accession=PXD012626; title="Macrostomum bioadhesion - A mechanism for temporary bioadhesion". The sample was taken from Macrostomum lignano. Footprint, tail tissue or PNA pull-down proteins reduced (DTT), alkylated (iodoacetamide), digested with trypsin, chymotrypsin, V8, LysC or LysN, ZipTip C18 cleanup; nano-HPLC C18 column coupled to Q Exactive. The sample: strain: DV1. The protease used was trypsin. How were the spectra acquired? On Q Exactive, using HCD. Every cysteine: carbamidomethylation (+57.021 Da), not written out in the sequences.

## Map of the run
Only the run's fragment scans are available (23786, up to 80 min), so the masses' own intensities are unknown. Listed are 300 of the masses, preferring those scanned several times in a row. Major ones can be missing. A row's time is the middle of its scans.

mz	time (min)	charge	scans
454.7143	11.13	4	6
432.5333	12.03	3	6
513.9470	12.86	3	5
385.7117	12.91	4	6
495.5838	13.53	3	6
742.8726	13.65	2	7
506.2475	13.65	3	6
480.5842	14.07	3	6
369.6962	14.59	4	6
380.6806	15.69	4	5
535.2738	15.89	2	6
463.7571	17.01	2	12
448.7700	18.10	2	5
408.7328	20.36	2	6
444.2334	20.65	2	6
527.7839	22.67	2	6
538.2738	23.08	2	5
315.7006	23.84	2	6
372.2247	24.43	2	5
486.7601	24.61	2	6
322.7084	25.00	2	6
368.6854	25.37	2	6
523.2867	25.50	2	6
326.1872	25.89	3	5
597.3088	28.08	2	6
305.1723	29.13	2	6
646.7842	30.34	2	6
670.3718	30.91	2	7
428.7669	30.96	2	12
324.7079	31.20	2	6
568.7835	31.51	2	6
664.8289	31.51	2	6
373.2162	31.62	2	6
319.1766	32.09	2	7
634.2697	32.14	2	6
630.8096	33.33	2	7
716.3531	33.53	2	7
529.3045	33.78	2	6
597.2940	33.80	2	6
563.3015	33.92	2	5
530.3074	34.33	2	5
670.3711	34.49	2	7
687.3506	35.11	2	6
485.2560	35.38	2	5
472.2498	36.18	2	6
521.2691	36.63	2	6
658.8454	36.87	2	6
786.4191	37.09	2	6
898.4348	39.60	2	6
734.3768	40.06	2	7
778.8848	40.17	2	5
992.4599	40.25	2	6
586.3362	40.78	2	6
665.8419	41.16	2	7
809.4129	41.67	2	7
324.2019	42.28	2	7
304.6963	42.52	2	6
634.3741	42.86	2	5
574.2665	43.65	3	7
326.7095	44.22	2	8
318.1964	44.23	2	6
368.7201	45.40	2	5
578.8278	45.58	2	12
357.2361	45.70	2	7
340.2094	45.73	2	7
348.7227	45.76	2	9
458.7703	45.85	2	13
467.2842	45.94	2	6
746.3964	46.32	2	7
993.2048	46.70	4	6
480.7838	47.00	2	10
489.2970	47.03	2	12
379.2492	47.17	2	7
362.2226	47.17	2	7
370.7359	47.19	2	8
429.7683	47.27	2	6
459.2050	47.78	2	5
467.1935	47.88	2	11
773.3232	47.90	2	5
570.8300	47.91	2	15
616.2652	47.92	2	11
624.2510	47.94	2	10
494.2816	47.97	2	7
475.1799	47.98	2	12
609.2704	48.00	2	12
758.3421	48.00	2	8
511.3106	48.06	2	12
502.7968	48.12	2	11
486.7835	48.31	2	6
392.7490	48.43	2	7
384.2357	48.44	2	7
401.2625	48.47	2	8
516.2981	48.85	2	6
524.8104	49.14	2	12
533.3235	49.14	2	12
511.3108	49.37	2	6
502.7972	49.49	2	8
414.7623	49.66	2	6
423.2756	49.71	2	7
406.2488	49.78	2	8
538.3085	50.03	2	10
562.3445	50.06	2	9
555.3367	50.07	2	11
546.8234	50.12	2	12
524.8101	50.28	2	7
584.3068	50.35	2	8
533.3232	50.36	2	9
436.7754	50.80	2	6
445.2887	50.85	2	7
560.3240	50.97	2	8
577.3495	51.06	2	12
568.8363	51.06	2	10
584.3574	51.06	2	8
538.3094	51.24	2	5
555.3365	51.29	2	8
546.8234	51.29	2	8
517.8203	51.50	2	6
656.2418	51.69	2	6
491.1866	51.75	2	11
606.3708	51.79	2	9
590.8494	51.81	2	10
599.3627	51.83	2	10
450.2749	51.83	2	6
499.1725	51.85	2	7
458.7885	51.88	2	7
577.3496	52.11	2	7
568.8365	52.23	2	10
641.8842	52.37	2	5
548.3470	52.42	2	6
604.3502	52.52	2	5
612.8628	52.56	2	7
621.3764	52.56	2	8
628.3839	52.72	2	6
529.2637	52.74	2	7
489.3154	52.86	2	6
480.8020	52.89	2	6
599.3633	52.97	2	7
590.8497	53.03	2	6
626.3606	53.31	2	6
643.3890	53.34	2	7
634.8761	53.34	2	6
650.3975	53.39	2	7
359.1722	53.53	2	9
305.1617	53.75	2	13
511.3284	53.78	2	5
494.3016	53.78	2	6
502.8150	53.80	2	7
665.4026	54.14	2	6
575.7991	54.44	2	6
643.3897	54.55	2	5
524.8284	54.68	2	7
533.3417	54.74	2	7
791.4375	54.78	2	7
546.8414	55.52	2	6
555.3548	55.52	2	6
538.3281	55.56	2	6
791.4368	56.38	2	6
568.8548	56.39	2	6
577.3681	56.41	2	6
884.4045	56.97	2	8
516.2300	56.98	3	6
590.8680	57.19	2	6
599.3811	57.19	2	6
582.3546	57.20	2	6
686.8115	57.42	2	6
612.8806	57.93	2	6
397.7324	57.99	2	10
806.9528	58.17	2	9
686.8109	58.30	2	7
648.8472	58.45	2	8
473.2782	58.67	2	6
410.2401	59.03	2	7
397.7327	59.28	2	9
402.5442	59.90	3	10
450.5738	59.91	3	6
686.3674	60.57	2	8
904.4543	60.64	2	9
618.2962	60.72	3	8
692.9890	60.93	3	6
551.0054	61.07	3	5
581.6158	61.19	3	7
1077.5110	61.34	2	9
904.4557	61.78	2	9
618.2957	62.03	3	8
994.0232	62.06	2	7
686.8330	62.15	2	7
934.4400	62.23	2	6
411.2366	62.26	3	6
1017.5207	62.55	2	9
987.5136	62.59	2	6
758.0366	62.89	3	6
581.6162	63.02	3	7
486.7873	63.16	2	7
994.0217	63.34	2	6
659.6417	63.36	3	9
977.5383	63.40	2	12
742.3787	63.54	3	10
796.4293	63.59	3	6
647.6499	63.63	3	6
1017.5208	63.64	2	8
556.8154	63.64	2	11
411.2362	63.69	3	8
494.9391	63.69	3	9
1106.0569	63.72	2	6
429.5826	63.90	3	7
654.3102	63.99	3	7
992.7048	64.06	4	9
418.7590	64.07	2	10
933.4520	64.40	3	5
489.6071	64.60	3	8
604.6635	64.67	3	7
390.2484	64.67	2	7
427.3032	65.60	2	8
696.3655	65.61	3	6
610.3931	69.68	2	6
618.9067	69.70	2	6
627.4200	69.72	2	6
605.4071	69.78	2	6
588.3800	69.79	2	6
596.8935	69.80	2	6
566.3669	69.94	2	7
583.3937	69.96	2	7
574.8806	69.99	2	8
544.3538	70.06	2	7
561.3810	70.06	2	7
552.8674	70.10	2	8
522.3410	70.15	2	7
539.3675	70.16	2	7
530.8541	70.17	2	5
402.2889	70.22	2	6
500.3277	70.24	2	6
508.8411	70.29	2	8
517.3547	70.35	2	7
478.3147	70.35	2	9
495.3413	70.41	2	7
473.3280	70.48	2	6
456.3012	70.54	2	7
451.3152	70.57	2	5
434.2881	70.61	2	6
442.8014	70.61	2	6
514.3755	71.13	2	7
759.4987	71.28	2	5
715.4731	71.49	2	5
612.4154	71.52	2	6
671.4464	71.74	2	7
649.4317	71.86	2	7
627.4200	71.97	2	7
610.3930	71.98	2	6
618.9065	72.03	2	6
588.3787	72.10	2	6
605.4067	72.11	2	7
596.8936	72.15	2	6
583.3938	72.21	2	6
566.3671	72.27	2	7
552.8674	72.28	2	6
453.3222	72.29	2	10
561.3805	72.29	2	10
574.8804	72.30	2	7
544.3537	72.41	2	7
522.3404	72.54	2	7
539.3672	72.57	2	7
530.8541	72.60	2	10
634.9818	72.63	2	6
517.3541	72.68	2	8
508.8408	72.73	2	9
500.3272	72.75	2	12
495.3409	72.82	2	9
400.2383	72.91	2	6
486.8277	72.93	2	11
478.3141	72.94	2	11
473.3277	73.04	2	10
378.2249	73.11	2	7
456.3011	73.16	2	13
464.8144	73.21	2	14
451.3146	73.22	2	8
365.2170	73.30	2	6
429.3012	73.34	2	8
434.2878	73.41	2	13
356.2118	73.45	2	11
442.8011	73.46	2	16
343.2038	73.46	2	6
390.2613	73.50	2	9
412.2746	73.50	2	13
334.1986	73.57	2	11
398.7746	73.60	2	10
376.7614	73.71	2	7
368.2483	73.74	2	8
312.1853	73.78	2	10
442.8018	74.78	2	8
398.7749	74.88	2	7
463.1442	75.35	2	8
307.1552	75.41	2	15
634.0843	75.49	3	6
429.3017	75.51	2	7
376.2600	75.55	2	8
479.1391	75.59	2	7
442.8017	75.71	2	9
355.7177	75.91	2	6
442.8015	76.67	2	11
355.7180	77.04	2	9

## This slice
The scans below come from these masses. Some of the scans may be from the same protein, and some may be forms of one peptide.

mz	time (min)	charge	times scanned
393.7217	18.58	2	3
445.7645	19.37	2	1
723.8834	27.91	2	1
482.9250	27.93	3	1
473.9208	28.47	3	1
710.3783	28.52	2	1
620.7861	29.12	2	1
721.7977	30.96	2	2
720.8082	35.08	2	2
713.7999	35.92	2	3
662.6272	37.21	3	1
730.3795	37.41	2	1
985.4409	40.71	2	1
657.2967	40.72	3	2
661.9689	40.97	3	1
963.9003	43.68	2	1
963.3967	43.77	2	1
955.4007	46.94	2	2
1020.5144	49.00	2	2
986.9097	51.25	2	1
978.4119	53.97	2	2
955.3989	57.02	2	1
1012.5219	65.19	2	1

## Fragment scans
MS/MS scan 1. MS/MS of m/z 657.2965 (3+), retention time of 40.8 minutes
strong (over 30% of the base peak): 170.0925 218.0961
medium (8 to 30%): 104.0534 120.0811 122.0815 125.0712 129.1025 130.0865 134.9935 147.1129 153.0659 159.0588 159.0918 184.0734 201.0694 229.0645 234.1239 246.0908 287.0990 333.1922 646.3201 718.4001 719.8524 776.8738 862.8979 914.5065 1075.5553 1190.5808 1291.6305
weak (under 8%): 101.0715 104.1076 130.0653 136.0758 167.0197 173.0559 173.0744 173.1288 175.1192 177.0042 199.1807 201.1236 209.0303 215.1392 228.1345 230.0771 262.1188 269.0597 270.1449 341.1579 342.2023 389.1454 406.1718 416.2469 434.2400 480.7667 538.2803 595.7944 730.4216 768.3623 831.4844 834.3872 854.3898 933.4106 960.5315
Rank 1: NMGDNFTDDEIRQTWK
Estimated probability: 99%
Annotated peaks: 101.0715 [imm. Q], 104.0534 [imm. M], 120.0811 [imm. F], 129.1025 [y1-H2O], 130.0865 [y1-NH3], 147.1129 [y1], 159.0918 [imm. W], 173.0559 [int GD], 218.0961 [a2], 229.0645 [b2-NH3], 230.0771 [int DN], 234.1239 [int NF-CO], 246.0908 [b2], 262.1188 [int NF], 287.0990 [int GDN], 333.1922 [y2], 416.2469 [y6++], 434.2400 [y3], 480.7667 [y7++], 538.2803 [y8++], 595.7944 [y9++], 646.3201 [y10++], 718.4001 [y5], 719.8524 [y11++], 768.3623 [y12-NH3++], 776.8738 [y12++], 831.4844 [y6], 834.3872 [y13++], 854.3898 [y14-NH3++], 862.8979 [y14++], 960.5315 [y7], 1075.5553 [y8], 1190.5808 [y9], 1291.6305 [y10]

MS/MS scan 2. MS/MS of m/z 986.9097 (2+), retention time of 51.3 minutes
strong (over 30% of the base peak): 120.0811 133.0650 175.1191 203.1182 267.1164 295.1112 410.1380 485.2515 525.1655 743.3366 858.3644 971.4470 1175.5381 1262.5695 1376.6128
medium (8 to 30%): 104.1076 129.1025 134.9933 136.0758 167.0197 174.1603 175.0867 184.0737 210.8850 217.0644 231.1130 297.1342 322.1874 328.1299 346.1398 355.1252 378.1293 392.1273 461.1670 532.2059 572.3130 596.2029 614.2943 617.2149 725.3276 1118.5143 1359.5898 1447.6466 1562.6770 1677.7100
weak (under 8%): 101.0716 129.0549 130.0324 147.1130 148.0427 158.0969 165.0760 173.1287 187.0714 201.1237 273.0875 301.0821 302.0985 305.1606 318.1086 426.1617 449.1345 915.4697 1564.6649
Rank 1: M[Oxidation]FDDANSGFLDEEYFR at M+1
Estimated probability: 99%
Annotated peaks: 120.0811 [imm. F], 136.0758 [imm. Y], 175.1191 [y1], 187.0714 [int DA], 231.1130 [b2-CH4SO], 267.1164 [a2], 295.1112 [b2], 302.0985 [int DDA], 305.1606 [y2-NH3], 322.1874 [y2], 346.1398 [b3-CH4SO], 378.1293 [int FDD], 392.1273 [b3-H2O], 410.1380 [b3], 461.1670 [b4-CH4SO], 485.2515 [y3], 525.1655 [b4], 532.2059 [b5-CH4SO], 596.2029 [b5], 614.2943 [y4], 725.3276 [y5-H2O], 743.3366 [y5], 858.3644 [y6], 971.4470 [y7], 1118.5143 [y8], 1175.5381 [y9], 1262.5695 [y10], 1359.5898 [y11-NH3], 1376.6128 [y11], 1447.6466 [y12], 1562.6770 [y13], 1677.7100 [y14]

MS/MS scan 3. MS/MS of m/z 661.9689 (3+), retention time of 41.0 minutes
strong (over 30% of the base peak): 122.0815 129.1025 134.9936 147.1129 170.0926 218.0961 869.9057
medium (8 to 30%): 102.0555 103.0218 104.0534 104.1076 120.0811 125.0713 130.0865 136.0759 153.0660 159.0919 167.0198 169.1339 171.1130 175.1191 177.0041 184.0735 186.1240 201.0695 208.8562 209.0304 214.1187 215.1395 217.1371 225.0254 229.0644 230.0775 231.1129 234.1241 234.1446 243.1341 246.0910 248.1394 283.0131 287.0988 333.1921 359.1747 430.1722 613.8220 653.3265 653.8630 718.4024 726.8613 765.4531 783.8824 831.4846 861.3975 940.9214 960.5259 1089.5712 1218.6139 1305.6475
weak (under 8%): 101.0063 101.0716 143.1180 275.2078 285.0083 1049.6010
Rank 1: NMGDNFSEEEIRQTWK
Estimated probability: 99%
Annotated peaks: 101.0716 [imm. Q], 102.0555 [imm. E], 104.0534 [imm. M], 120.0811 [imm. F], 129.1025 [y1-H2O], 130.0865 [y1-NH3], 147.1129 [y1], 159.0919 [imm. W], 218.0961 [a2], 229.0644 [b2-NH3], 246.0910 [b2], 287.0988 [int GDN], 333.1921 [y2], 653.3265 [y10++], 718.4024 [y5], 726.8613 [y11++], 783.8824 [y12++], 831.4846 [y6], 861.3975 [y14-NH3++], 869.9057 [y14++], 960.5259 [y7], 1089.5712 [y8], 1218.6139 [y9], 1305.6475 [y10]

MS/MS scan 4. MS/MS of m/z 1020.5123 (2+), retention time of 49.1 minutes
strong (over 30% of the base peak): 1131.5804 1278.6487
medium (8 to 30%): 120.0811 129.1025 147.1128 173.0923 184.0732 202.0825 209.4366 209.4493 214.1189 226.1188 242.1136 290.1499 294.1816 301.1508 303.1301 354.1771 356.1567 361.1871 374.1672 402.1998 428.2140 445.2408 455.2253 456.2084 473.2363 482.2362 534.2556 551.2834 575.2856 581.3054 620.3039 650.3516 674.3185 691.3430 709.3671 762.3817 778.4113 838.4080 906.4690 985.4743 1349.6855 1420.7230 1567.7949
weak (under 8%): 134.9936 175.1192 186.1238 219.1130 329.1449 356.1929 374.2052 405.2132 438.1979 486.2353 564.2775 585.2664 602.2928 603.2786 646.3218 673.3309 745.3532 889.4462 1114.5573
Rank 1: ATSNVFAAFPQQQVQEFK
Estimated probability: 99%
Annotated peaks: 120.0811 [imm. F], 129.1025 [y1-H2O], 147.1128 [y1], 173.0923 [b2], 184.0732 [int SN-H2O], 186.1238 [int NV-CO], 202.0825 [int SN], 214.1189 [int NV], 219.1130 [int FA], 226.1188 [int PQ], 242.1136 [b3-H2O], 290.1499 [int FAA], 294.1816 [y2], 301.1508 [int SNV], 303.1301 [int TSN], 354.1771 [int PQQ], 356.1567 [b4-H2O], 356.1929 [int QQV], 361.1871 [int NVF], 374.1672 [b4], 402.1998 [int TSNV], 405.2132 [y3-H2O], 445.2408 [a5], 455.2253 [b5-H2O], 456.2084 [b5-NH3], 473.2363 [b5], 482.2362 [int PQQQ], 534.2556 [y4-NH3], 551.2834 [y4], 581.3054 [int PQQQV], 602.2928 [b6-H2O], 603.2786 [b6-NH3], 620.3039 [b6], 650.3516 [y5], 673.3309 [b7-H2O], 674.3185 [b7-NH3], 691.3430 [b7], 709.3671 [int PQQQVQ], 745.3532 [b8-NH3], 762.3817 [b8], 778.4113 [y6], 889.4462 [y7-NH3], 906.4690 [y7], 1114.5573 [y9-NH3], 1131.5804 [y9], 1278.6487 [y10], 1349.6855 [y11], 1420.7230 [y12], 1567.7949 [y13]

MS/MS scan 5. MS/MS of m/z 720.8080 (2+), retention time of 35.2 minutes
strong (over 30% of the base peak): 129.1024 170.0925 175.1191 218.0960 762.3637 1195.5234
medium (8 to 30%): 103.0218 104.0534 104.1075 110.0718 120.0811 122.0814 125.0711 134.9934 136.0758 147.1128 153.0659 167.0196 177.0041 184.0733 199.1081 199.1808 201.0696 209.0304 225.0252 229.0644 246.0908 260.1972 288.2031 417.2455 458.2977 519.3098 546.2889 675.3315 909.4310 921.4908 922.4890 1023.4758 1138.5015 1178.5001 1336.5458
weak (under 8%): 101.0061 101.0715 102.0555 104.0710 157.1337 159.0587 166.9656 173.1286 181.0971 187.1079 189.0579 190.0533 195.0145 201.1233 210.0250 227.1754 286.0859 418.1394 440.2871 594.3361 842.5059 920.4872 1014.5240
Against scan 3, this peptide measures about 543.28 Da lighter. Recurring here: that scan's b2. Moved by the same mass: scan 3's y5 to 175.1191 (y1 here), y6 to 288.2031 (y2 here), y7 to 417.2455 (y3 here), y8 to 546.2889 (y4 here), y9 to 675.3315 (y5 here).
Rank 1: NMGDNFSEEEIR
Estimated probability: 99%
Annotated peaks: 102.0555 [imm. E], 104.0534 [imm. M], 120.0811 [imm. F], 175.1191 [y1], 218.0960 [a2], 229.0644 [b2-NH3], 246.0908 [b2], 286.0859 [b3-NH3], 288.2031 [y2], 417.2455 [y3], 418.1394 [b4], 546.2889 [y4], 675.3315 [y5], 762.3637 [y6], 909.4310 [y7], 1023.4758 [y8], 1138.5015 [y9], 1178.5001 [y10-NH3], 1195.5234 [y10]

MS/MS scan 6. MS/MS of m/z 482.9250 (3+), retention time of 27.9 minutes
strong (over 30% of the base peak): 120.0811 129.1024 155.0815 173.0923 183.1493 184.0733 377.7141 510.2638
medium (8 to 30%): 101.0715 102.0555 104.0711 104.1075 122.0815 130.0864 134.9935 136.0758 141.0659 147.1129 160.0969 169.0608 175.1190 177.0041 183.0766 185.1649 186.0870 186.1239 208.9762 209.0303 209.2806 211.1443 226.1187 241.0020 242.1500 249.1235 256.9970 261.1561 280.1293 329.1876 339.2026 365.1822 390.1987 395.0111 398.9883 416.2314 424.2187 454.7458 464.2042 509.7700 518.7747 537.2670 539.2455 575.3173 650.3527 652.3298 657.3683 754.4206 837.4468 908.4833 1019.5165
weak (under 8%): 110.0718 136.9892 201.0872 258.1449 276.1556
Rank 1: EAPIQAGKLDYNK
Estimated probability: 99%
Annotated peaks: 101.0715 [imm. Q], 102.0555 [a1], 129.1024 [y1-H2O], 130.0864 [y1-NH3], 136.0758 [imm. Y], 147.1129 [y1], 173.0923 [a2], 183.0766 [b2-H2O], 201.0872 [b2], 261.1561 [y2], 280.1293 [b3-H2O], 339.2026 [int PIQ], 416.2314 [y11+++], 424.2187 [y3], 454.7458 [y8++], 509.7700 [y9-H2O++], 510.2638 [y9-NH3++], 518.7747 [y9++], 539.2455 [y4], 575.3173 [y10++], 650.3527 [y12-H2O++], 652.3298 [y5], 837.4468 [y7], 908.4833 [y8], 1019.5165 [y9-NH3]

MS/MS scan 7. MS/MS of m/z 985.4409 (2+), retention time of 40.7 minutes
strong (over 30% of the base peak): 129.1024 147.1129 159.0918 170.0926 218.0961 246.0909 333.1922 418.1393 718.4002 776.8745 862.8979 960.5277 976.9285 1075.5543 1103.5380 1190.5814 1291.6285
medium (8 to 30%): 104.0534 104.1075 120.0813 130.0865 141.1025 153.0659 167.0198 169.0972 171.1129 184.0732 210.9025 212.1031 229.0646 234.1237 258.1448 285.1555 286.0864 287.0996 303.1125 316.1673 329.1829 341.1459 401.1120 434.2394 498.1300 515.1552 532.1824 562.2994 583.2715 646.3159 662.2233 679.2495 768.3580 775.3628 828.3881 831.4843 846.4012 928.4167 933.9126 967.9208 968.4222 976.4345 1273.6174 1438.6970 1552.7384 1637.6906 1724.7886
Same neutral mass as scan 1, in a different charge state and at about the same time. Shared peaks include scan 1's y6, y7, y8, y9, y10, y10++, y12++ and y14++.
Rank 1: NMGDNFTDDEIRQTWK
Estimated probability: 99%
Annotated peaks: 104.0534 [imm. M], 120.0813 [imm. F], 129.1024 [y1-H2O], 130.0865 [y1-NH3], 147.1129 [y1], 159.0918 [imm. W], 218.0961 [a2], 229.0646 [b2-NH3], 246.0909 [b2], 286.0864 [b3-NH3], 287.0996 [int GDN], 303.1125 [b3], 316.1673 [y2-NH3], 333.1922 [y2], 401.1120 [b4-NH3], 418.1393 [b4], 434.2394 [y3], 515.1552 [b5-NH3], 532.1824 [b5], 562.2994 [y4], 646.3159 [y10++], 662.2233 [b6-NH3], 679.2495 [b6], 718.4002 [y5], 768.3580 [y12-NH3++], 776.8745 [y12++], 831.4843 [y6], 862.8979 [y14++], 928.4167 [y15++], 960.5277 [y7], 976.4345 [parent-H2O++], 976.9285 [parent-NH3++], 1075.5543 [y8], 1190.5814 [y9], 1273.6174 [y10-H2O], 1291.6285 [y10], 1438.6970 [y11], 1552.7384 [y12], 1637.6906 [b14], 1724.7886 [y14]

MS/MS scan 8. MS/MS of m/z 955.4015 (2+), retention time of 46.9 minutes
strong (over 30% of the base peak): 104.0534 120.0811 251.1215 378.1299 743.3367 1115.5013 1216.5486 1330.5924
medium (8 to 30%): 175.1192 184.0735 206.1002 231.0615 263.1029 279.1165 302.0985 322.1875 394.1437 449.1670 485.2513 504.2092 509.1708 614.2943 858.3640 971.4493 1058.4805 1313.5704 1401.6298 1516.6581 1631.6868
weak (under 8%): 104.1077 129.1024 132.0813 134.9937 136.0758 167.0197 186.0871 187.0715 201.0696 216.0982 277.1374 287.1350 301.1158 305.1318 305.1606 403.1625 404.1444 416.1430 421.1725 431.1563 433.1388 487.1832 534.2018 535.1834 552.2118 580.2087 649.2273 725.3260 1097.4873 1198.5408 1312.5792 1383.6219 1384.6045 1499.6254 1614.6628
Rank 1: MFDDANTGSLDEEYFR
Estimated probability: 99%
Annotated peaks: 104.0534 [imm. M], 120.0811 [imm. F], 136.0758 [imm. Y], 175.1192 [y1], 186.0871 [int AN], 187.0715 [int DA], 216.0982 [int NT], 231.0615 [int DD], 251.1215 [a2], 263.1029 [int FD], 279.1165 [b2], 287.1350 [int ANT], 301.1158 [int DAN], 302.0985 [int DDA], 305.1606 [y2-NH3], 322.1875 [y2], 378.1299 [int FDD], 394.1437 [b3], 416.1430 [int DDAN], 449.1670 [int FDDA], 485.2513 [y3], 509.1708 [b4], 552.2118 [a5], 580.2087 [b5], 614.2943 [y4], 725.3260 [y5-H2O], 743.3367 [y5], 858.3640 [y6], 971.4493 [y7], 1058.4805 [y8], 1097.4873 [y9-H2O], 1115.5013 [y9], 1198.5408 [y10-H2O], 1216.5486 [y10], 1312.5792 [y11-H2O], 1313.5704 [y11-NH3], 1330.5924 [y11], 1383.6219 [y12-H2O], 1384.6045 [y12-NH3], 1401.6298 [y12], 1499.6254 [y13-NH3], 1516.6581 [y13], 1614.6628 [y14-NH3], 1631.6868 [y14]

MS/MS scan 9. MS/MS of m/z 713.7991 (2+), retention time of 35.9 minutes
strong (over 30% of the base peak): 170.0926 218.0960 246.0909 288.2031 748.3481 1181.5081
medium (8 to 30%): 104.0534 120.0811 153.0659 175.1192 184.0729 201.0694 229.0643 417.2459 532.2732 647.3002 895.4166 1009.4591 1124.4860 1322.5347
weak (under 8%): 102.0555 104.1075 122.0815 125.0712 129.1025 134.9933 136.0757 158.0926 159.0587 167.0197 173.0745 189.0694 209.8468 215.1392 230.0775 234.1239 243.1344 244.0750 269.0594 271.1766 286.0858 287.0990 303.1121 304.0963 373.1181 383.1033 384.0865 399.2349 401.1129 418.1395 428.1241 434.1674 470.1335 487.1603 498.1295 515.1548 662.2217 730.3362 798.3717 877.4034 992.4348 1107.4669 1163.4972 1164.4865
Relative to scan 7, this peptide measures about 543.28 Da lighter. The peaks in common include scan 7's b2, b3 and b4. Shifted by that mass: that scan's y5 to 175.1192 (y1 here), y6 to 288.2031 (y2 here), y7 to 417.2459 (y3 here), y8 to 532.2732 (y4 here), y9 to 647.3002 (y5 here).
Rank 1: NMGDNFTDDEIR
Estimated probability: 99%
Annotated peaks: 102.0555 [imm. E], 104.0534 [imm. M], 120.0811 [imm. F], 158.0926 [y1-NH3], 175.1192 [y1], 189.0694 [int MG], 215.1392 [int EI-CO], 218.0960 [a2], 229.0643 [b2-NH3], 230.0775 [int DN], 243.1344 [int EI], 246.0909 [b2], 271.1766 [y2-NH3], 286.0858 [b3-NH3], 287.0990 [int GDN], 288.2031 [y2], 303.1121 [b3], 304.0963 [int MGD], 399.2349 [y3-H2O], 401.1129 [b4-NH3], 417.2459 [y3], 418.1395 [b4], 434.1674 [int GDNF], 515.1548 [b5-NH3], 532.2732 [y4], 647.3002 [y5], 662.2217 [b6-NH3], 730.3362 [y6-H2O], 748.3481 [y6], 877.4034 [y7-H2O], 895.4166 [y7], 992.4348 [y8-NH3], 1009.4591 [y8], 1107.4669 [y9-NH3], 1124.4860 [y9], 1163.4972 [y10-H2O], 1164.4865 [y10-NH3], 1181.5081 [y10]

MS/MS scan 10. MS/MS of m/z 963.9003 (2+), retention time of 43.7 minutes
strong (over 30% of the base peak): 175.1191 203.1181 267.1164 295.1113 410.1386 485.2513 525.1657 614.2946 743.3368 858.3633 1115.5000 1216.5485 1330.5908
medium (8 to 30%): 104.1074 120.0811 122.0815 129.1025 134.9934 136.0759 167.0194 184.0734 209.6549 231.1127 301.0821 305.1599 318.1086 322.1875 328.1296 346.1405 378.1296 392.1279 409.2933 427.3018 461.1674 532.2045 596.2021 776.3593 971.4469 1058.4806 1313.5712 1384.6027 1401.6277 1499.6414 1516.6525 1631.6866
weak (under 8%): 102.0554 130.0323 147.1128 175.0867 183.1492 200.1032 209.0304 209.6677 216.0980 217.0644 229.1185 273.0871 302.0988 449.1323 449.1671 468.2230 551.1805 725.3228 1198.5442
Rank 1: M[Oxidation]FDDANTGSLDEEYFR at M+1
Estimated probability: 99%
Annotated peaks: 102.0554 [imm. E], 120.0811 [imm. F], 136.0759 [imm. Y], 175.1191 [y1], 216.0980 [int NT], 229.1185 [int LD], 231.1127 [b2-CH4SO], 267.1164 [a2], 295.1113 [b2], 302.0988 [int DDA], 305.1599 [y2-NH3], 322.1875 [y2], 346.1405 [b3-CH4SO], 378.1296 [int FDD], 392.1279 [b3-H2O], 410.1386 [b3], 449.1671 [int FDDA], 461.1674 [b4-CH4SO], 468.2230 [y3-NH3], 485.2513 [y3], 525.1657 [b4], 532.2045 [b5-CH4SO], 596.2021 [b5], 614.2946 [y4], 725.3228 [y5-H2O], 743.3368 [y5], 858.3633 [y6], 971.4469 [y7], 1058.4806 [y8], 1115.5000 [y9], 1198.5442 [y10-H2O], 1216.5485 [y10], 1313.5712 [y11-NH3], 1330.5908 [y11], 1384.6027 [y12-NH3], 1401.6277 [y12], 1499.6414 [y13-NH3], 1516.6525 [y13], 1631.6866 [y14]

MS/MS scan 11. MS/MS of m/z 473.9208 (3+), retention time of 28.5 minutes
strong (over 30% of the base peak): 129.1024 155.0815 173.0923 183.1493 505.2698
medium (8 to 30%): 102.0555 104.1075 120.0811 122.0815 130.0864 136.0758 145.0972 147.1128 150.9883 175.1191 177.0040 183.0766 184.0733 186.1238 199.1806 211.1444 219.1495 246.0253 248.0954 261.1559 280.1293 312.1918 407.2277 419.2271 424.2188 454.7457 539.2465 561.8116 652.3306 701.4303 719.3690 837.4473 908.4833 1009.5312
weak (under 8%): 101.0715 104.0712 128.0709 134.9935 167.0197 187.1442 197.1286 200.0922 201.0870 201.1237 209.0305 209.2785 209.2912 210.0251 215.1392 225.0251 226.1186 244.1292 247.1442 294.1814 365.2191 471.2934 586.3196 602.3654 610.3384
Rank 1: EAPITAGKLDYNK
Estimated probability: 99%
Annotated peaks: 102.0555 [a1], 129.1024 [y1-H2O], 130.0864 [y1-NH3], 136.0758 [imm. Y], 147.1128 [y1], 173.0923 [a2], 183.0766 [b2-H2O], 201.0870 [b2], 244.1292 [y2-NH3], 261.1559 [y2], 280.1293 [b3-H2O], 294.1814 [int PIT-H2O], 312.1918 [int PIT], 407.2277 [y11+++], 419.2271 [y7++], 424.2188 [y3], 454.7457 [y8++], 505.2698 [y9++], 539.2465 [y4], 561.8116 [y10++], 610.3384 [y11++], 652.3306 [y5], 837.4473 [y7], 908.4833 [y8], 1009.5312 [y9]

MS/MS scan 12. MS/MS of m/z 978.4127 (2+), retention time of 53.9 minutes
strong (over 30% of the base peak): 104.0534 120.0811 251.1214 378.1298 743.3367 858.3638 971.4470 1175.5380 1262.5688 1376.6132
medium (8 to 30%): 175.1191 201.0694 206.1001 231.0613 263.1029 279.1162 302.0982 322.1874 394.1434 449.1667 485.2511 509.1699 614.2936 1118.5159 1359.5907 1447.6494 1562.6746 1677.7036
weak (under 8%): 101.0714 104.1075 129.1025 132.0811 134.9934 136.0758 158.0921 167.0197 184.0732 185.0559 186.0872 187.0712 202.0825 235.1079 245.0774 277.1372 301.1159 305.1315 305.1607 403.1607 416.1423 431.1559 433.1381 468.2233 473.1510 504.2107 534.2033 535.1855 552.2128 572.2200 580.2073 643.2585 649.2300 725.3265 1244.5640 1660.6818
Rank 1: MFDDANSGFLDEEYFR
Estimated probability: 99%
Annotated peaks: 104.0534 [imm. M], 120.0811 [imm. F], 136.0758 [imm. Y], 158.0921 [y1-NH3], 175.1191 [y1], 184.0732 [int NS-H2O], 186.0872 [int AN], 187.0712 [int DA], 202.0825 [int NS], 231.0613 [int DD], 235.1079 [int FD-CO], 245.0774 [int DE], 251.1214 [a2], 263.1029 [int FD], 279.1162 [b2], 301.1159 [int DAN], 302.0982 [int DDA], 305.1607 [y2-NH3], 322.1874 [y2], 378.1298 [int FDD], 394.1434 [b3], 416.1423 [int DDAN], 449.1667 [int FDDA], 468.2233 [y3-NH3], 485.2511 [y3], 509.1699 [b4], 552.2128 [a5], 580.2073 [b5], 614.2936 [y4], 725.3265 [y5-H2O], 743.3367 [y5], 858.3638 [y6], 971.4470 [y7], 1118.5159 [y8], 1175.5380 [y9], 1244.5640 [y10-H2O], 1262.5688 [y10], 1359.5907 [y11-NH3], 1376.6132 [y11], 1447.6494 [y12], 1562.6746 [y13], 1660.6818 [y14-NH3], 1677.7036 [y14]

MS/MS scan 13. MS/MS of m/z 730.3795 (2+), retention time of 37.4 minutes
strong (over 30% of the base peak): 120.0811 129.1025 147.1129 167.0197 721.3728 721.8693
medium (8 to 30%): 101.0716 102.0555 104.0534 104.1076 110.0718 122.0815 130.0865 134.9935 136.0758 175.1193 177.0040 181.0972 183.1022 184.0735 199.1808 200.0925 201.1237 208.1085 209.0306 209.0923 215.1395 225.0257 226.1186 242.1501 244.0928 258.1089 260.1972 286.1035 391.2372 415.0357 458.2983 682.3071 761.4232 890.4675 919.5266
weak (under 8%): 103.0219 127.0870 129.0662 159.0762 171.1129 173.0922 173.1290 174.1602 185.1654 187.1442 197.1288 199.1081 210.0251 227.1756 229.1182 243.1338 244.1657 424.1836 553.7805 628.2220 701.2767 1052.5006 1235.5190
Rank 1: QPTDKELQEMLK
Estimated probability: 99%
Annotated peaks: 101.0716 [a1], 102.0555 [imm. E], 104.0534 [imm. M], 129.1025 [y1-H2O], 130.0865 [y1-NH3], 147.1129 [y1], 208.1085 [b2-H2O], 209.0923 [b2-NH3], 226.1186 [b2], 260.1972 [y2], 391.2372 [y3], 424.1836 [b4-H2O], 682.3071 [b6-NH3], 721.3728 [parent-H2O++], 721.8693 [parent-NH3++], 761.4232 [y6], 890.4675 [y7]

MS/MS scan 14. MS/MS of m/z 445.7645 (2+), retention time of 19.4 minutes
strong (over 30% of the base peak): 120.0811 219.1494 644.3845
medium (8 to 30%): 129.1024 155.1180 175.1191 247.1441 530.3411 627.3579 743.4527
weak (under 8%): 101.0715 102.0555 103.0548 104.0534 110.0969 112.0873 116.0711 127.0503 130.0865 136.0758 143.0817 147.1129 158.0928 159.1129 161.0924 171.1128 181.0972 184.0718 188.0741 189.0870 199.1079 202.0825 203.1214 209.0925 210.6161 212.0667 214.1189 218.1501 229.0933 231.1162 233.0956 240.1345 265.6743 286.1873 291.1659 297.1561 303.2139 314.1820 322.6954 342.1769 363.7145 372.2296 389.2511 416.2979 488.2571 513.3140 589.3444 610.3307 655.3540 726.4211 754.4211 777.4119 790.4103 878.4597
Rank 1: FVNNIKR
Estimated probability: 99%
Annotated peaks: 112.0873 [imm. R-NH3], 120.0811 [imm. F], 158.0928 [y1-NH3], 175.1191 [y1], 214.1189 [int VN], 219.1494 [a2], 229.0933 [int NN], 247.1441 [b2], 265.6743 [y4++], 286.1873 [y2-NH3], 303.2139 [y2], 314.1820 [y5-NH3++], 322.6954 [y5++], 342.1769 [int NNI], 363.7145 [y6-NH3++], 372.2296 [y6++], 416.2979 [y3], 513.3140 [y4-NH3], 530.3411 [y4], 627.3579 [y5-NH3], 644.3845 [y5], 726.4211 [y6-NH3], 743.4527 [y6]

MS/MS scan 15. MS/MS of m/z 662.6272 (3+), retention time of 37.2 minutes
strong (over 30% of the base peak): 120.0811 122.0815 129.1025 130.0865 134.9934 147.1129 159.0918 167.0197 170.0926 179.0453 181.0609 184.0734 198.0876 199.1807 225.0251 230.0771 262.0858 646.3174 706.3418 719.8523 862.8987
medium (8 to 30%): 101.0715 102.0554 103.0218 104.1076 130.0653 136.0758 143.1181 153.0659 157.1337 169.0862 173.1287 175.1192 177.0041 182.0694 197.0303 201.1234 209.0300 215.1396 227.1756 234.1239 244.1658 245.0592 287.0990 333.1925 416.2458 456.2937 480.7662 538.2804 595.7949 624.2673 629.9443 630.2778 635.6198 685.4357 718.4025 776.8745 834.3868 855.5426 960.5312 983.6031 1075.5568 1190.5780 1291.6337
Compared with scan 1, the neutral mass is about 15.99 Da heavier. Shared peaks include that scan's y9, y9++, y10, y10++, y11++, y12++, y13++ and y14++. Shifted by that mass: that scan's b2 to 262.0858.
Rank 1: NM[Oxidation]GDNFTDDEIRQTWK
Estimated probability: 99%
Annotated peaks: 101.0715 [imm. Q], 102.0554 [imm. E], 120.0811 [imm. F], 129.1025 [y1-H2O], 130.0865 [y1-NH3], 147.1129 [y1], 159.0918 [imm. W], 198.0876 [b2-CH4SO], 245.0592 [b2-NH3], 262.0858 [b2], 287.0990 [int GDN], 333.1925 [y2], 416.2458 [y6++], 480.7662 [y7++], 538.2804 [y8++], 595.7949 [y9++], 646.3174 [y10++], 718.4025 [y5], 719.8523 [y11++], 776.8745 [y12++], 834.3868 [y13++], 862.8987 [y14++], 960.5312 [y7], 1075.5568 [y8], 1190.5780 [y9], 1291.6337 [y10]

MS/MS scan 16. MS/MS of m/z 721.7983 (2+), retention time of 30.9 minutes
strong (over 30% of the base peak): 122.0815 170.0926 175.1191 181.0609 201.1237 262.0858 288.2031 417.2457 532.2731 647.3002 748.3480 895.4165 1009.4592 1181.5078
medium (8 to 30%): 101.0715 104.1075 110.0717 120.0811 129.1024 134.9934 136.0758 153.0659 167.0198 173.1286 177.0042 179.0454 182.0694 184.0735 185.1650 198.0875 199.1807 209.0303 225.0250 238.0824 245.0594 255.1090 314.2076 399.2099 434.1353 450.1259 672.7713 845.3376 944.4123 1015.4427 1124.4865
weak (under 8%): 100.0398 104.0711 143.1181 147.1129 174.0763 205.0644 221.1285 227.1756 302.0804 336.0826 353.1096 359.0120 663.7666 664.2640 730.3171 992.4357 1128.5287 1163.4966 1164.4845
Relative to scan 9, the neutral mass is about 16.00 Da heavier. The peaks in common include scan 9's y3, y4, y5, y6, y7, y8, y9 and y10. Shifted by that mass: that scan's b2 to 262.0858, b4 to 434.1353.
Rank 1: NM[Oxidation]GDNFTDDEIR
Estimated probability: 99%
Annotated peaks: 120.0811 [imm. F], 175.1191 [y1], 198.0875 [b2-CH4SO], 205.0644 [int M[Oxidation]G], 245.0594 [b2-NH3], 255.1090 [b3-CH4SO], 262.0858 [b2], 288.2031 [y2], 302.0804 [b3-NH3], 417.2457 [y3], 434.1353 [b4], 532.2731 [y4], 647.3002 [y5], 748.3480 [y6], 895.4165 [y7], 992.4357 [y8-NH3], 1009.4592 [y8], 1124.4865 [y9], 1163.4966 [y10-H2O], 1164.4845 [y10-NH3], 1181.5078 [y10]

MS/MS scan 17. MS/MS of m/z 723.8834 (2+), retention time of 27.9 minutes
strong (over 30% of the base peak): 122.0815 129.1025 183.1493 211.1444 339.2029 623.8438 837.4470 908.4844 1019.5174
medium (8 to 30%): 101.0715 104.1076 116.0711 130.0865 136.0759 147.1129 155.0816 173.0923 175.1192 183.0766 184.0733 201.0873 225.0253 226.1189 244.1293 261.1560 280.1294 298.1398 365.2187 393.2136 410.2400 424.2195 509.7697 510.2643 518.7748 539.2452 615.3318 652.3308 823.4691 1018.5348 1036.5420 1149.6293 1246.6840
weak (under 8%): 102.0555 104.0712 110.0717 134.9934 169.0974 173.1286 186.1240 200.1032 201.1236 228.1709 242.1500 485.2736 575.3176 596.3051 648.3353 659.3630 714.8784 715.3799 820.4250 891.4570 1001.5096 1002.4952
The same neutral mass as scan 6, at another charge and at about the same time. Shared peaks include that scan's y2, y3, y4, y5, y7, y8, y9++ and y10++.
Rank 1: EAPIQAGKLDYNK
Estimated probability: 99%
Annotated peaks: 101.0715 [imm. Q], 102.0555 [a1], 129.1025 [y1-H2O], 130.0865 [y1-NH3], 136.0759 [imm. Y], 147.1129 [y1], 169.0974 [int AP], 173.0923 [a2], 183.0766 [b2-H2O], 183.1493 [int PI-CO], 186.1240 [int GK], 200.1032 [int QA], 201.0873 [b2], 211.1444 [int PI], 242.1500 [int IQ], 244.1293 [y2-NH3], 261.1560 [y2], 280.1294 [b3-H2O], 298.1398 [b3], 339.2029 [int PIQ], 393.2136 [b4-H2O], 410.2400 [int APIQ], 424.2195 [y3], 509.7697 [y9-H2O++], 510.2643 [y9-NH3++], 518.7748 [y9++], 539.2452 [y4], 575.3176 [y10++], 615.3318 [y11-NH3++], 623.8438 [y11++], 652.3308 [y5], 659.3630 [y12++], 714.8784 [parent-H2O++], 715.3799 [parent-H2O++ iso1], 820.4250 [y7-NH3], 837.4470 [y7], 891.4570 [y8-NH3], 908.4844 [y8], 1018.5348 [y9-H2O], 1019.5174 [y9-NH3], 1036.5420 [y9], 1149.6293 [y10], 1246.6840 [y11]

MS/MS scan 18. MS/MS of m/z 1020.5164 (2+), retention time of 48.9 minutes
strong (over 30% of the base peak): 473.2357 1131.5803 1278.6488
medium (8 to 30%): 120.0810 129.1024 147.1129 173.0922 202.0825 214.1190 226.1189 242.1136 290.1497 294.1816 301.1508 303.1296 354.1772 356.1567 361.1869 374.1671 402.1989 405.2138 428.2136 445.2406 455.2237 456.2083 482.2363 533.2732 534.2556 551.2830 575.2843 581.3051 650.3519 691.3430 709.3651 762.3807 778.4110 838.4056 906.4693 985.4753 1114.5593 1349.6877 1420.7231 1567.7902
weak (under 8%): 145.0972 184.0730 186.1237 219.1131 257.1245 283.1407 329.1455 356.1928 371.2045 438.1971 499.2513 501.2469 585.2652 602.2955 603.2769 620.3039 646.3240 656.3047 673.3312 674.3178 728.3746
Same precursor as scan 4 and at about the same time. The peaks in common include scan 4's y5, y6, y7, y9, y10, y11, y12 and y13.
Rank 1: ATSNVFAAFPQQQVQEFK
Estimated probability: 99%
Annotated peaks: 120.0810 [imm. F], 129.1024 [y1-H2O], 145.0972 [a2], 147.1129 [y1], 173.0922 [b2], 184.0730 [int SN-H2O], 186.1237 [int NV-CO], 202.0825 [int SN], 214.1190 [int NV], 219.1131 [int FA], 226.1189 [int PQ], 242.1136 [b3-H2O], 257.1245 [int QQ], 283.1407 [int SNV-H2O], 290.1497 [int FAA], 294.1816 [y2], 301.1508 [int SNV], 303.1296 [int TSN], 354.1772 [int PQQ], 356.1567 [b4-H2O], 356.1928 [int QQV], 361.1869 [int NVF], 374.1671 [b4], 402.1989 [int TSNV], 405.2138 [y3-H2O], 445.2406 [a5], 455.2237 [b5-H2O], 456.2083 [b5-NH3], 473.2357 [b5], 482.2363 [int PQQQ], 501.2469 [int FPQQ], 533.2732 [y4-H2O], 534.2556 [y4-NH3], 551.2830 [y4], 581.3051 [int PQQQV], 602.2955 [b6-H2O], 603.2769 [b6-NH3], 620.3039 [b6], 650.3519 [y5], 673.3312 [b7-H2O], 674.3178 [b7-NH3], 691.3430 [b7], 709.3651 [int PQQQVQ], 762.3807 [b8], 778.4110 [y6], 906.4693 [y7], 1114.5593 [y9-NH3], 1131.5803 [y9], 1278.6488 [y10], 1349.6877 [y11], 1420.7231 [y12], 1567.7902 [y13]

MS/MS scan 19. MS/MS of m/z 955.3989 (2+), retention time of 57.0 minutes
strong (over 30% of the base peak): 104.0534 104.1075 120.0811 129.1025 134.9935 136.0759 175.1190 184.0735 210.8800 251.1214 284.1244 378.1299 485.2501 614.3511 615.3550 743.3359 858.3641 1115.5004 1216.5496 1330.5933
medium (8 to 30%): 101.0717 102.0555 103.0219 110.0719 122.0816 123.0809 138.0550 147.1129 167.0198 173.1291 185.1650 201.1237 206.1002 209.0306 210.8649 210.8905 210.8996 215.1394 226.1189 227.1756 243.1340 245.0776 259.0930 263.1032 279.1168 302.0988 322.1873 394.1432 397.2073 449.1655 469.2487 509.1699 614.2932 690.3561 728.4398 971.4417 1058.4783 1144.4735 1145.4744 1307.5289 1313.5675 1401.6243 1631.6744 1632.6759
Same precursor as scan 8, but 10 min later. Recurring here: scan 8's y6, y7, y8, y9, y10, y11, y12 and y14.
Rank 1: MFDDANTGSLDEEYFR
Estimated probability: 99%
Annotated peaks: 102.0555 [imm. E], 104.0534 [imm. M], 120.0811 [imm. F], 136.0759 [imm. Y], 173.1291 [int SL-CO], 175.1190 [y1], 201.1237 [int SL], 245.0776 [int DE], 251.1214 [a2], 259.0930 [int EE], 263.1032 [int FD], 279.1168 [b2], 302.0988 [int DDA], 322.1873 [y2], 378.1299 [int FDD], 394.1432 [b3], 449.1655 [int FDDA], 485.2501 [y3], 509.1699 [b4], 614.2932 [y4], 743.3359 [y5], 858.3641 [y6], 971.4417 [y7], 1058.4783 [y8], 1115.5004 [y9], 1216.5496 [y10], 1313.5675 [y11-NH3], 1330.5933 [y11], 1401.6243 [y12], 1631.6744 [y14], 1632.6759 [y14 iso1]

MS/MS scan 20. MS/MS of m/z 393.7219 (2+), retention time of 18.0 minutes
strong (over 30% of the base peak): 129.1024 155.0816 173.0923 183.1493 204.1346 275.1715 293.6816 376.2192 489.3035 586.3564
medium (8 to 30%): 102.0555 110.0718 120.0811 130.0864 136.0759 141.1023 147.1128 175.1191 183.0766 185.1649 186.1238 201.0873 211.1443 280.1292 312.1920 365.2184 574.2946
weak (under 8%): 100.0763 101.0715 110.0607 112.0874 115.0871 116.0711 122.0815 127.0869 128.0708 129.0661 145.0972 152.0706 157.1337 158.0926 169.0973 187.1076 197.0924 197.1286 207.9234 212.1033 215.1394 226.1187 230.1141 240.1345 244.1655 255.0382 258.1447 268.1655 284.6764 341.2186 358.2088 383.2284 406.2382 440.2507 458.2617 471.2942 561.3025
Against scan 11, the neutral mass is about 633.31 Da lighter. Recurring here: that scan's b2 and y1. Shifted by that mass, divided by the ion's charge: that scan's y7 to 204.1346 (y2 here), y8 to 275.1715 (y3 here), y9 to 376.2192 (y4 here), y11++ to 293.6816 (y6++ here).
Rank 1: EAPITAGK
Estimated probability: 99%
Annotated peaks: 101.0715 [int AG-CO], 102.0555 [a1], 129.0661 [int AG], 129.1024 [y1-H2O], 130.0864 [y1-NH3], 141.1023 [int AP-CO], 147.1128 [y1], 169.0973 [int AP], 173.0923 [a2], 183.0766 [b2-H2O], 183.1493 [int PI-CO], 186.1238 [y2-H2O], 187.1076 [y2-NH3], 197.1286 [int IT-H2O], 201.0873 [b2], 204.1346 [y2], 211.1443 [int PI], 212.1033 [int TAG-H2O], 215.1394 [int IT], 230.1141 [int TAG], 258.1447 [y3-NH3], 275.1715 [y3], 280.1292 [b3-H2O], 284.6764 [y6-H2O++], 293.6816 [y6++], 312.1920 [int PIT], 358.2088 [y4-H2O], 376.2192 [y4], 383.2284 [int APIT], 440.2507 [int PITAG], 471.2942 [y5-H2O], 489.3035 [y5], 586.3564 [y6]

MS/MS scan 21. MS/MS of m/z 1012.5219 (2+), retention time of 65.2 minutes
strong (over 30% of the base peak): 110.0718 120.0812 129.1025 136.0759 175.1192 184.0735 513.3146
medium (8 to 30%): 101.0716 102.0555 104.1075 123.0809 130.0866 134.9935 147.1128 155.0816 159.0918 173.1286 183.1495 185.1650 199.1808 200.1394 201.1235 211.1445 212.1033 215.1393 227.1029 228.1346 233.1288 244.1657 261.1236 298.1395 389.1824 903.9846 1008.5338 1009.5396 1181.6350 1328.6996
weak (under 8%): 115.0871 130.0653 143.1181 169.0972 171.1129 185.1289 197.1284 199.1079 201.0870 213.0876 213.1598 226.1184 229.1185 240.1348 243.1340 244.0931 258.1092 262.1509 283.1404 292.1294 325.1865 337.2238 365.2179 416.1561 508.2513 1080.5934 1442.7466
Rank 1: ESPGPLNFTAFLQIFGER at M+1
Estimated probability: 90%
Annotated peaks: 101.0716 [imm. Q], 102.0555 [a1], 120.0812 [imm. F], 175.1192 [y1], 508.2513 [y4], 903.9846 [y16++], 1009.5396 [y8], 1080.5934 [y9], 1181.6350 [y10], 1328.6996 [y11], 1442.7466 [y12]

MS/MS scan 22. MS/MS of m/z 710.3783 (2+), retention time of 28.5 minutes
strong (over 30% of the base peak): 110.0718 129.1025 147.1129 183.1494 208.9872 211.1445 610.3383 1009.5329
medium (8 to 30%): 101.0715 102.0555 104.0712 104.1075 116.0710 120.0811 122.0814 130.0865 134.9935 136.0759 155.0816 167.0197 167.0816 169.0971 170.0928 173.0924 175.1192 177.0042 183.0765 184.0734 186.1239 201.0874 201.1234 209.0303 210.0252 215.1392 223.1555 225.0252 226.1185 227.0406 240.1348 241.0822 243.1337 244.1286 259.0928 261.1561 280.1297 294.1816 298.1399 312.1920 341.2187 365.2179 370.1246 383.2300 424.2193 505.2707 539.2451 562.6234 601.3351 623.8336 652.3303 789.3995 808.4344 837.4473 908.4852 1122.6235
Same neutral mass as scan 11, in a different charge state and at about the same time. Recurring here: that scan's y3, y4, y5, y7, y8, y9, y9++ and y11++.
Rank 1: EAPITAGKLDYNK
Estimated probability: 99%
Annotated peaks: 102.0555 [a1], 129.1025 [y1-H2O], 130.0865 [y1-NH3], 136.0759 [imm. Y], 147.1129 [y1], 173.0924 [a2], 183.0765 [b2-H2O], 201.0874 [b2], 244.1286 [y2-NH3], 261.1561 [y2], 280.1297 [b3-H2O], 294.1816 [int PIT-H2O], 298.1399 [b3], 312.1920 [int PIT], 383.2300 [int APIT], 424.2193 [y3], 505.2707 [y9++], 539.2451 [y4], 601.3351 [y11-H2O++], 610.3383 [y11++], 652.3303 [y5], 837.4473 [y7], 908.4852 [y8], 1009.5329 [y9], 1122.6235 [y10]

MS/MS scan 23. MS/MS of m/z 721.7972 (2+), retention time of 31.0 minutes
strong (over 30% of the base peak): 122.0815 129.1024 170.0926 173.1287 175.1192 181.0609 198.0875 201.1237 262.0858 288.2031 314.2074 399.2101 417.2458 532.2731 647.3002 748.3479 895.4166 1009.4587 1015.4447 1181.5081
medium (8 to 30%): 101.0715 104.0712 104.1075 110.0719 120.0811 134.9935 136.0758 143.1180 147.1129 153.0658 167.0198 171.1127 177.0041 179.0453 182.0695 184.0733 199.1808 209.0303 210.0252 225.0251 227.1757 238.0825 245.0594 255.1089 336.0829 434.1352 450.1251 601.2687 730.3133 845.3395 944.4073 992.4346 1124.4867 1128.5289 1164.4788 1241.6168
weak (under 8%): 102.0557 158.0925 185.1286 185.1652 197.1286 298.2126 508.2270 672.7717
Same precursor as scan 16 and at about the same time. The peaks in common include that scan's y3, y4, y5, y6, y7, y8, y9 and y10.
Rank 1: NM[Oxidation]GDNFTDDEIR
Estimated probability: 99%
Annotated peaks: 102.0557 [imm. E], 120.0811 [imm. F], 158.0925 [y1-NH3], 175.1192 [y1], 198.0875 [b2-CH4SO], 245.0594 [b2-NH3], 255.1089 [b3-CH4SO], 262.0858 [b2], 288.2031 [y2], 417.2458 [y3], 434.1352 [b4], 532.2731 [y4], 647.3002 [y5], 748.3479 [y6], 895.4166 [y7], 992.4346 [y8-NH3], 1009.4587 [y8], 1124.4867 [y9], 1164.4788 [y10-NH3], 1181.5081 [y10]

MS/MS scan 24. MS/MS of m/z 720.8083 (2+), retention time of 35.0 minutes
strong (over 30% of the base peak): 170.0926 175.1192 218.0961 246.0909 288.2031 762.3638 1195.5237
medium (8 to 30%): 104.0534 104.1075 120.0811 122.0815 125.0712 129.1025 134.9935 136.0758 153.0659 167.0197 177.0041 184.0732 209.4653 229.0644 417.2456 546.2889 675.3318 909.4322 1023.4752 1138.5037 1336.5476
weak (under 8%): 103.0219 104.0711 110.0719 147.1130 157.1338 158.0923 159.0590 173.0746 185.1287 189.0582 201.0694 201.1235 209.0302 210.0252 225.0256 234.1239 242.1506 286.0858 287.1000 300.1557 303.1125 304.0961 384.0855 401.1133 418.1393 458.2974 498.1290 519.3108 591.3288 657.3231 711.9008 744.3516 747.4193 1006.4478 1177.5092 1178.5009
The same precursor as scan 5 and at about the same time. Recurring here: scan 5's y3, y4, y5, y6, y7, y8, y9 and y10.
Rank 1: NMGDNFSEEEIR
Estimated probability: 99%
Annotated peaks: 104.0534 [imm. M], 120.0811 [imm. F], 158.0923 [y1-NH3], 175.1192 [y1], 218.0961 [a2], 229.0644 [b2-NH3], 246.0909 [b2], 286.0858 [b3-NH3], 287.1000 [int GDN], 288.2031 [y2], 303.1125 [b3], 304.0961 [int MGD], 401.1133 [b4-NH3], 417.2456 [y3], 418.1393 [b4], 546.2889 [y4], 657.3231 [y5-H2O], 675.3318 [y5], 744.3516 [y6-H2O], 762.3638 [y6], 909.4322 [y7], 1006.4478 [y8-NH3], 1023.4752 [y8], 1138.5037 [y9], 1177.5092 [y10-H2O], 1178.5009 [y10-NH3], 1195.5237 [y10]

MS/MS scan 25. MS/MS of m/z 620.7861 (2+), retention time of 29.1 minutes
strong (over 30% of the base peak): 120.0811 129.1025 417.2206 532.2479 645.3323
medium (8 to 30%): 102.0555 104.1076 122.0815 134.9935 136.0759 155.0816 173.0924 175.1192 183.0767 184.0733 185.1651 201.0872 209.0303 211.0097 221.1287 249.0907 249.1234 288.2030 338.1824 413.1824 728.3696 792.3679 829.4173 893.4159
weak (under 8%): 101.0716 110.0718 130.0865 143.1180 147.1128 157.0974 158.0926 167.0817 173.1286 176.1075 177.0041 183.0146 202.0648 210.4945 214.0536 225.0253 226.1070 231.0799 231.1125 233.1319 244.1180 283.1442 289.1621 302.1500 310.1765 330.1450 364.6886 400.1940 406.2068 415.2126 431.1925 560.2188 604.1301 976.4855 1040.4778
Rank 1: EAFTM[Oxidation]IDQNR
Estimated probability: 99%
Annotated peaks: 101.0716 [imm. Q], 102.0555 [a1], 120.0811 [imm. F], 158.0926 [y1-NH3], 173.0924 [a2], 175.1192 [y1], 183.0767 [b2-H2O], 201.0872 [b2], 221.1287 [int FT-CO], 231.0799 [int TM[Oxidation]-H2O], 231.1125 [int FT-H2O], 249.0907 [int TM[Oxidation]], 249.1234 [int FT], 289.1621 [y2], 330.1450 [b3-H2O], 400.1940 [y3-NH3], 417.2206 [y3], 431.1925 [b4-H2O], 532.2479 [y4], 645.3323 [y5], 728.3696 [y6-CH4SO], 792.3679 [y6], 829.4173 [y7-CH4SO], 893.4159 [y7], 976.4855 [y8-CH4SO], 1040.4778 [y8]

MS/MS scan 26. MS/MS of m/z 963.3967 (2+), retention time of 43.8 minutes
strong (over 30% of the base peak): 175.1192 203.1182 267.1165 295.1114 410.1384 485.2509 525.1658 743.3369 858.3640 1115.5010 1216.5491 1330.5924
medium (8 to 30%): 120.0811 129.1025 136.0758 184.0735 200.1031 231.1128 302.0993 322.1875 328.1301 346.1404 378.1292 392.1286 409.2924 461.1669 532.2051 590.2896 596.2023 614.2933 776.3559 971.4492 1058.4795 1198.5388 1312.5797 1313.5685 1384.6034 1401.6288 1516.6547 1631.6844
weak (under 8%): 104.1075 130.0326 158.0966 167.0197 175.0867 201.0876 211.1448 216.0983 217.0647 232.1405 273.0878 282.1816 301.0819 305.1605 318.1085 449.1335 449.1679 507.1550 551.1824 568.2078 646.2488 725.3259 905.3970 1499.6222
Against scan 8, the neutral mass is about 15.99 Da heavier. Shared peaks include scan 8's y7, y8, y9, y10, y11, y12, y13 and y14. Moved by the same mass: that scan's b2 to 295.1114, b3 to 410.1384, b4 to 525.1658, b5 to 596.2023.
Rank 1: M[Oxidation]FDDANTGSLDEEYFR
Estimated probability: 99%
Annotated peaks: 120.0811 [imm. F], 136.0758 [imm. Y], 175.1192 [y1], 216.0983 [int NT], 231.1128 [b2-CH4SO], 267.1165 [a2], 295.1114 [b2], 302.0993 [int DDA], 305.1605 [y2-NH3], 322.1875 [y2], 346.1404 [b3-CH4SO], 378.1292 [int FDD], 392.1286 [b3-H2O], 410.1384 [b3], 449.1679 [int FDDA], 461.1669 [b4-CH4SO], 485.2509 [y3], 507.1550 [b4-H2O], 525.1658 [b4], 532.2051 [b5-CH4SO], 568.2078 [a5], 596.2023 [b5], 614.2933 [y4], 646.2488 [b6-CH4SO], 725.3259 [y5-H2O], 743.3369 [y5], 858.3640 [y6], 971.4492 [y7], 1058.4795 [y8], 1115.5010 [y9], 1198.5388 [y10-H2O], 1216.5491 [y10], 1312.5797 [y11-H2O], 1313.5685 [y11-NH3], 1330.5924 [y11], 1384.6034 [y12-NH3], 1401.6288 [y12], 1499.6222 [y13-NH3], 1516.6547 [y13], 1631.6844 [y14]

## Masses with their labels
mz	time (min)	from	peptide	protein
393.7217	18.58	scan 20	EAPITAGK	a variant or close relative of Uncharacterized protein (A0A267DI56)
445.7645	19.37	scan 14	FVNNIKR	a variant or close relative of Uncharacterized protein (A0A267DI56)
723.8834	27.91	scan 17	EAPIQAGKLDYNK	Uncharacterized protein (A0A267DI56)
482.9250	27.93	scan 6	EAPIQAGKLDYNK	Uncharacterized protein (A0A267DI56)
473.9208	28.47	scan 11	EAPITAGKLDYNK	a variant or close relative of Uncharacterized protein (A0A267DI56)
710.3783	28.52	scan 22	EAPITAGKLDYNK	a variant or close relative of Uncharacterized protein (A0A267DI56)
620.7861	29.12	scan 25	EAFTM[Oxidation]IDQNR	Uncharacterized protein (A0A267DI56)
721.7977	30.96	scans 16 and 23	NM[Oxidation]GDNFTDDEIR	Uncharacterized protein (A0A267DI56)
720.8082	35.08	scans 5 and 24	NMGDNFSEEEIR	a variant or close relative of Uncharacterized protein (A0A267DI56)
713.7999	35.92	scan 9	NMGDNFTDDEIR	Uncharacterized protein (A0A267DI56)
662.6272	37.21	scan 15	NM[Oxidation]GDNFTDDEIRQTWK	Uncharacterized protein (A0A267DI56)
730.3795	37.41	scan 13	QPTDKELQEMLK	Uncharacterized protein (A0A267DI56)
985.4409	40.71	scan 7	NMGDNFTDDEIRQTWK	Uncharacterized protein (A0A267DI56)
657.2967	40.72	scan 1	NMGDNFTDDEIRQTWK	Uncharacterized protein (A0A267DI56)
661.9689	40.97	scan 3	NMGDNFSEEEIRQTWK	a variant or close relative of Uncharacterized protein (A0A267DI56)
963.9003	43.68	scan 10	M[Oxidation]FDDANTGSLDEEYFR at M+1	a variant or close relative of Uncharacterized protein (A0A267DI56)
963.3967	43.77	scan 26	M[Oxidation]FDDANTGSLDEEYFR	a variant or close relative of Uncharacterized protein (A0A267DI56)
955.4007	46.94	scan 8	MFDDANTGSLDEEYFR	a variant or close relative of Uncharacterized protein (A0A267DI56)
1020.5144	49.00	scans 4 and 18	ATSNVFAAFPQQQVQEFK	Uncharacterized protein (A0A267DI56)
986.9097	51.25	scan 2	M[Oxidation]FDDANSGFLDEEYFR at M+1	Uncharacterized protein (A0A267DI56)
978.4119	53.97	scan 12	MFDDANSGFLDEEYFR	Uncharacterized protein (A0A267DI56)
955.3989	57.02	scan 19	MFDDANTGSLDEEYFR	a variant or close relative of Uncharacterized protein (A0A267DI56)
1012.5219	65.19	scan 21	ESPGPLNFTAFLQIFGER at M+1	a variant or close relative of Uncharacterized protein (A0A267DI56)

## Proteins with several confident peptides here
- Scans 1, 2, 3, 4, 5, 6, 7, 8, 9, 10, 11, 12, 13, 14, 15, 16, 17, 18, 19, 20, 21, 22, 23, 24, 25 and 26: 14 peptides of Uncharacterized protein (BOX15_Mlig010589g1, A0A267DI56) or of its close relatives.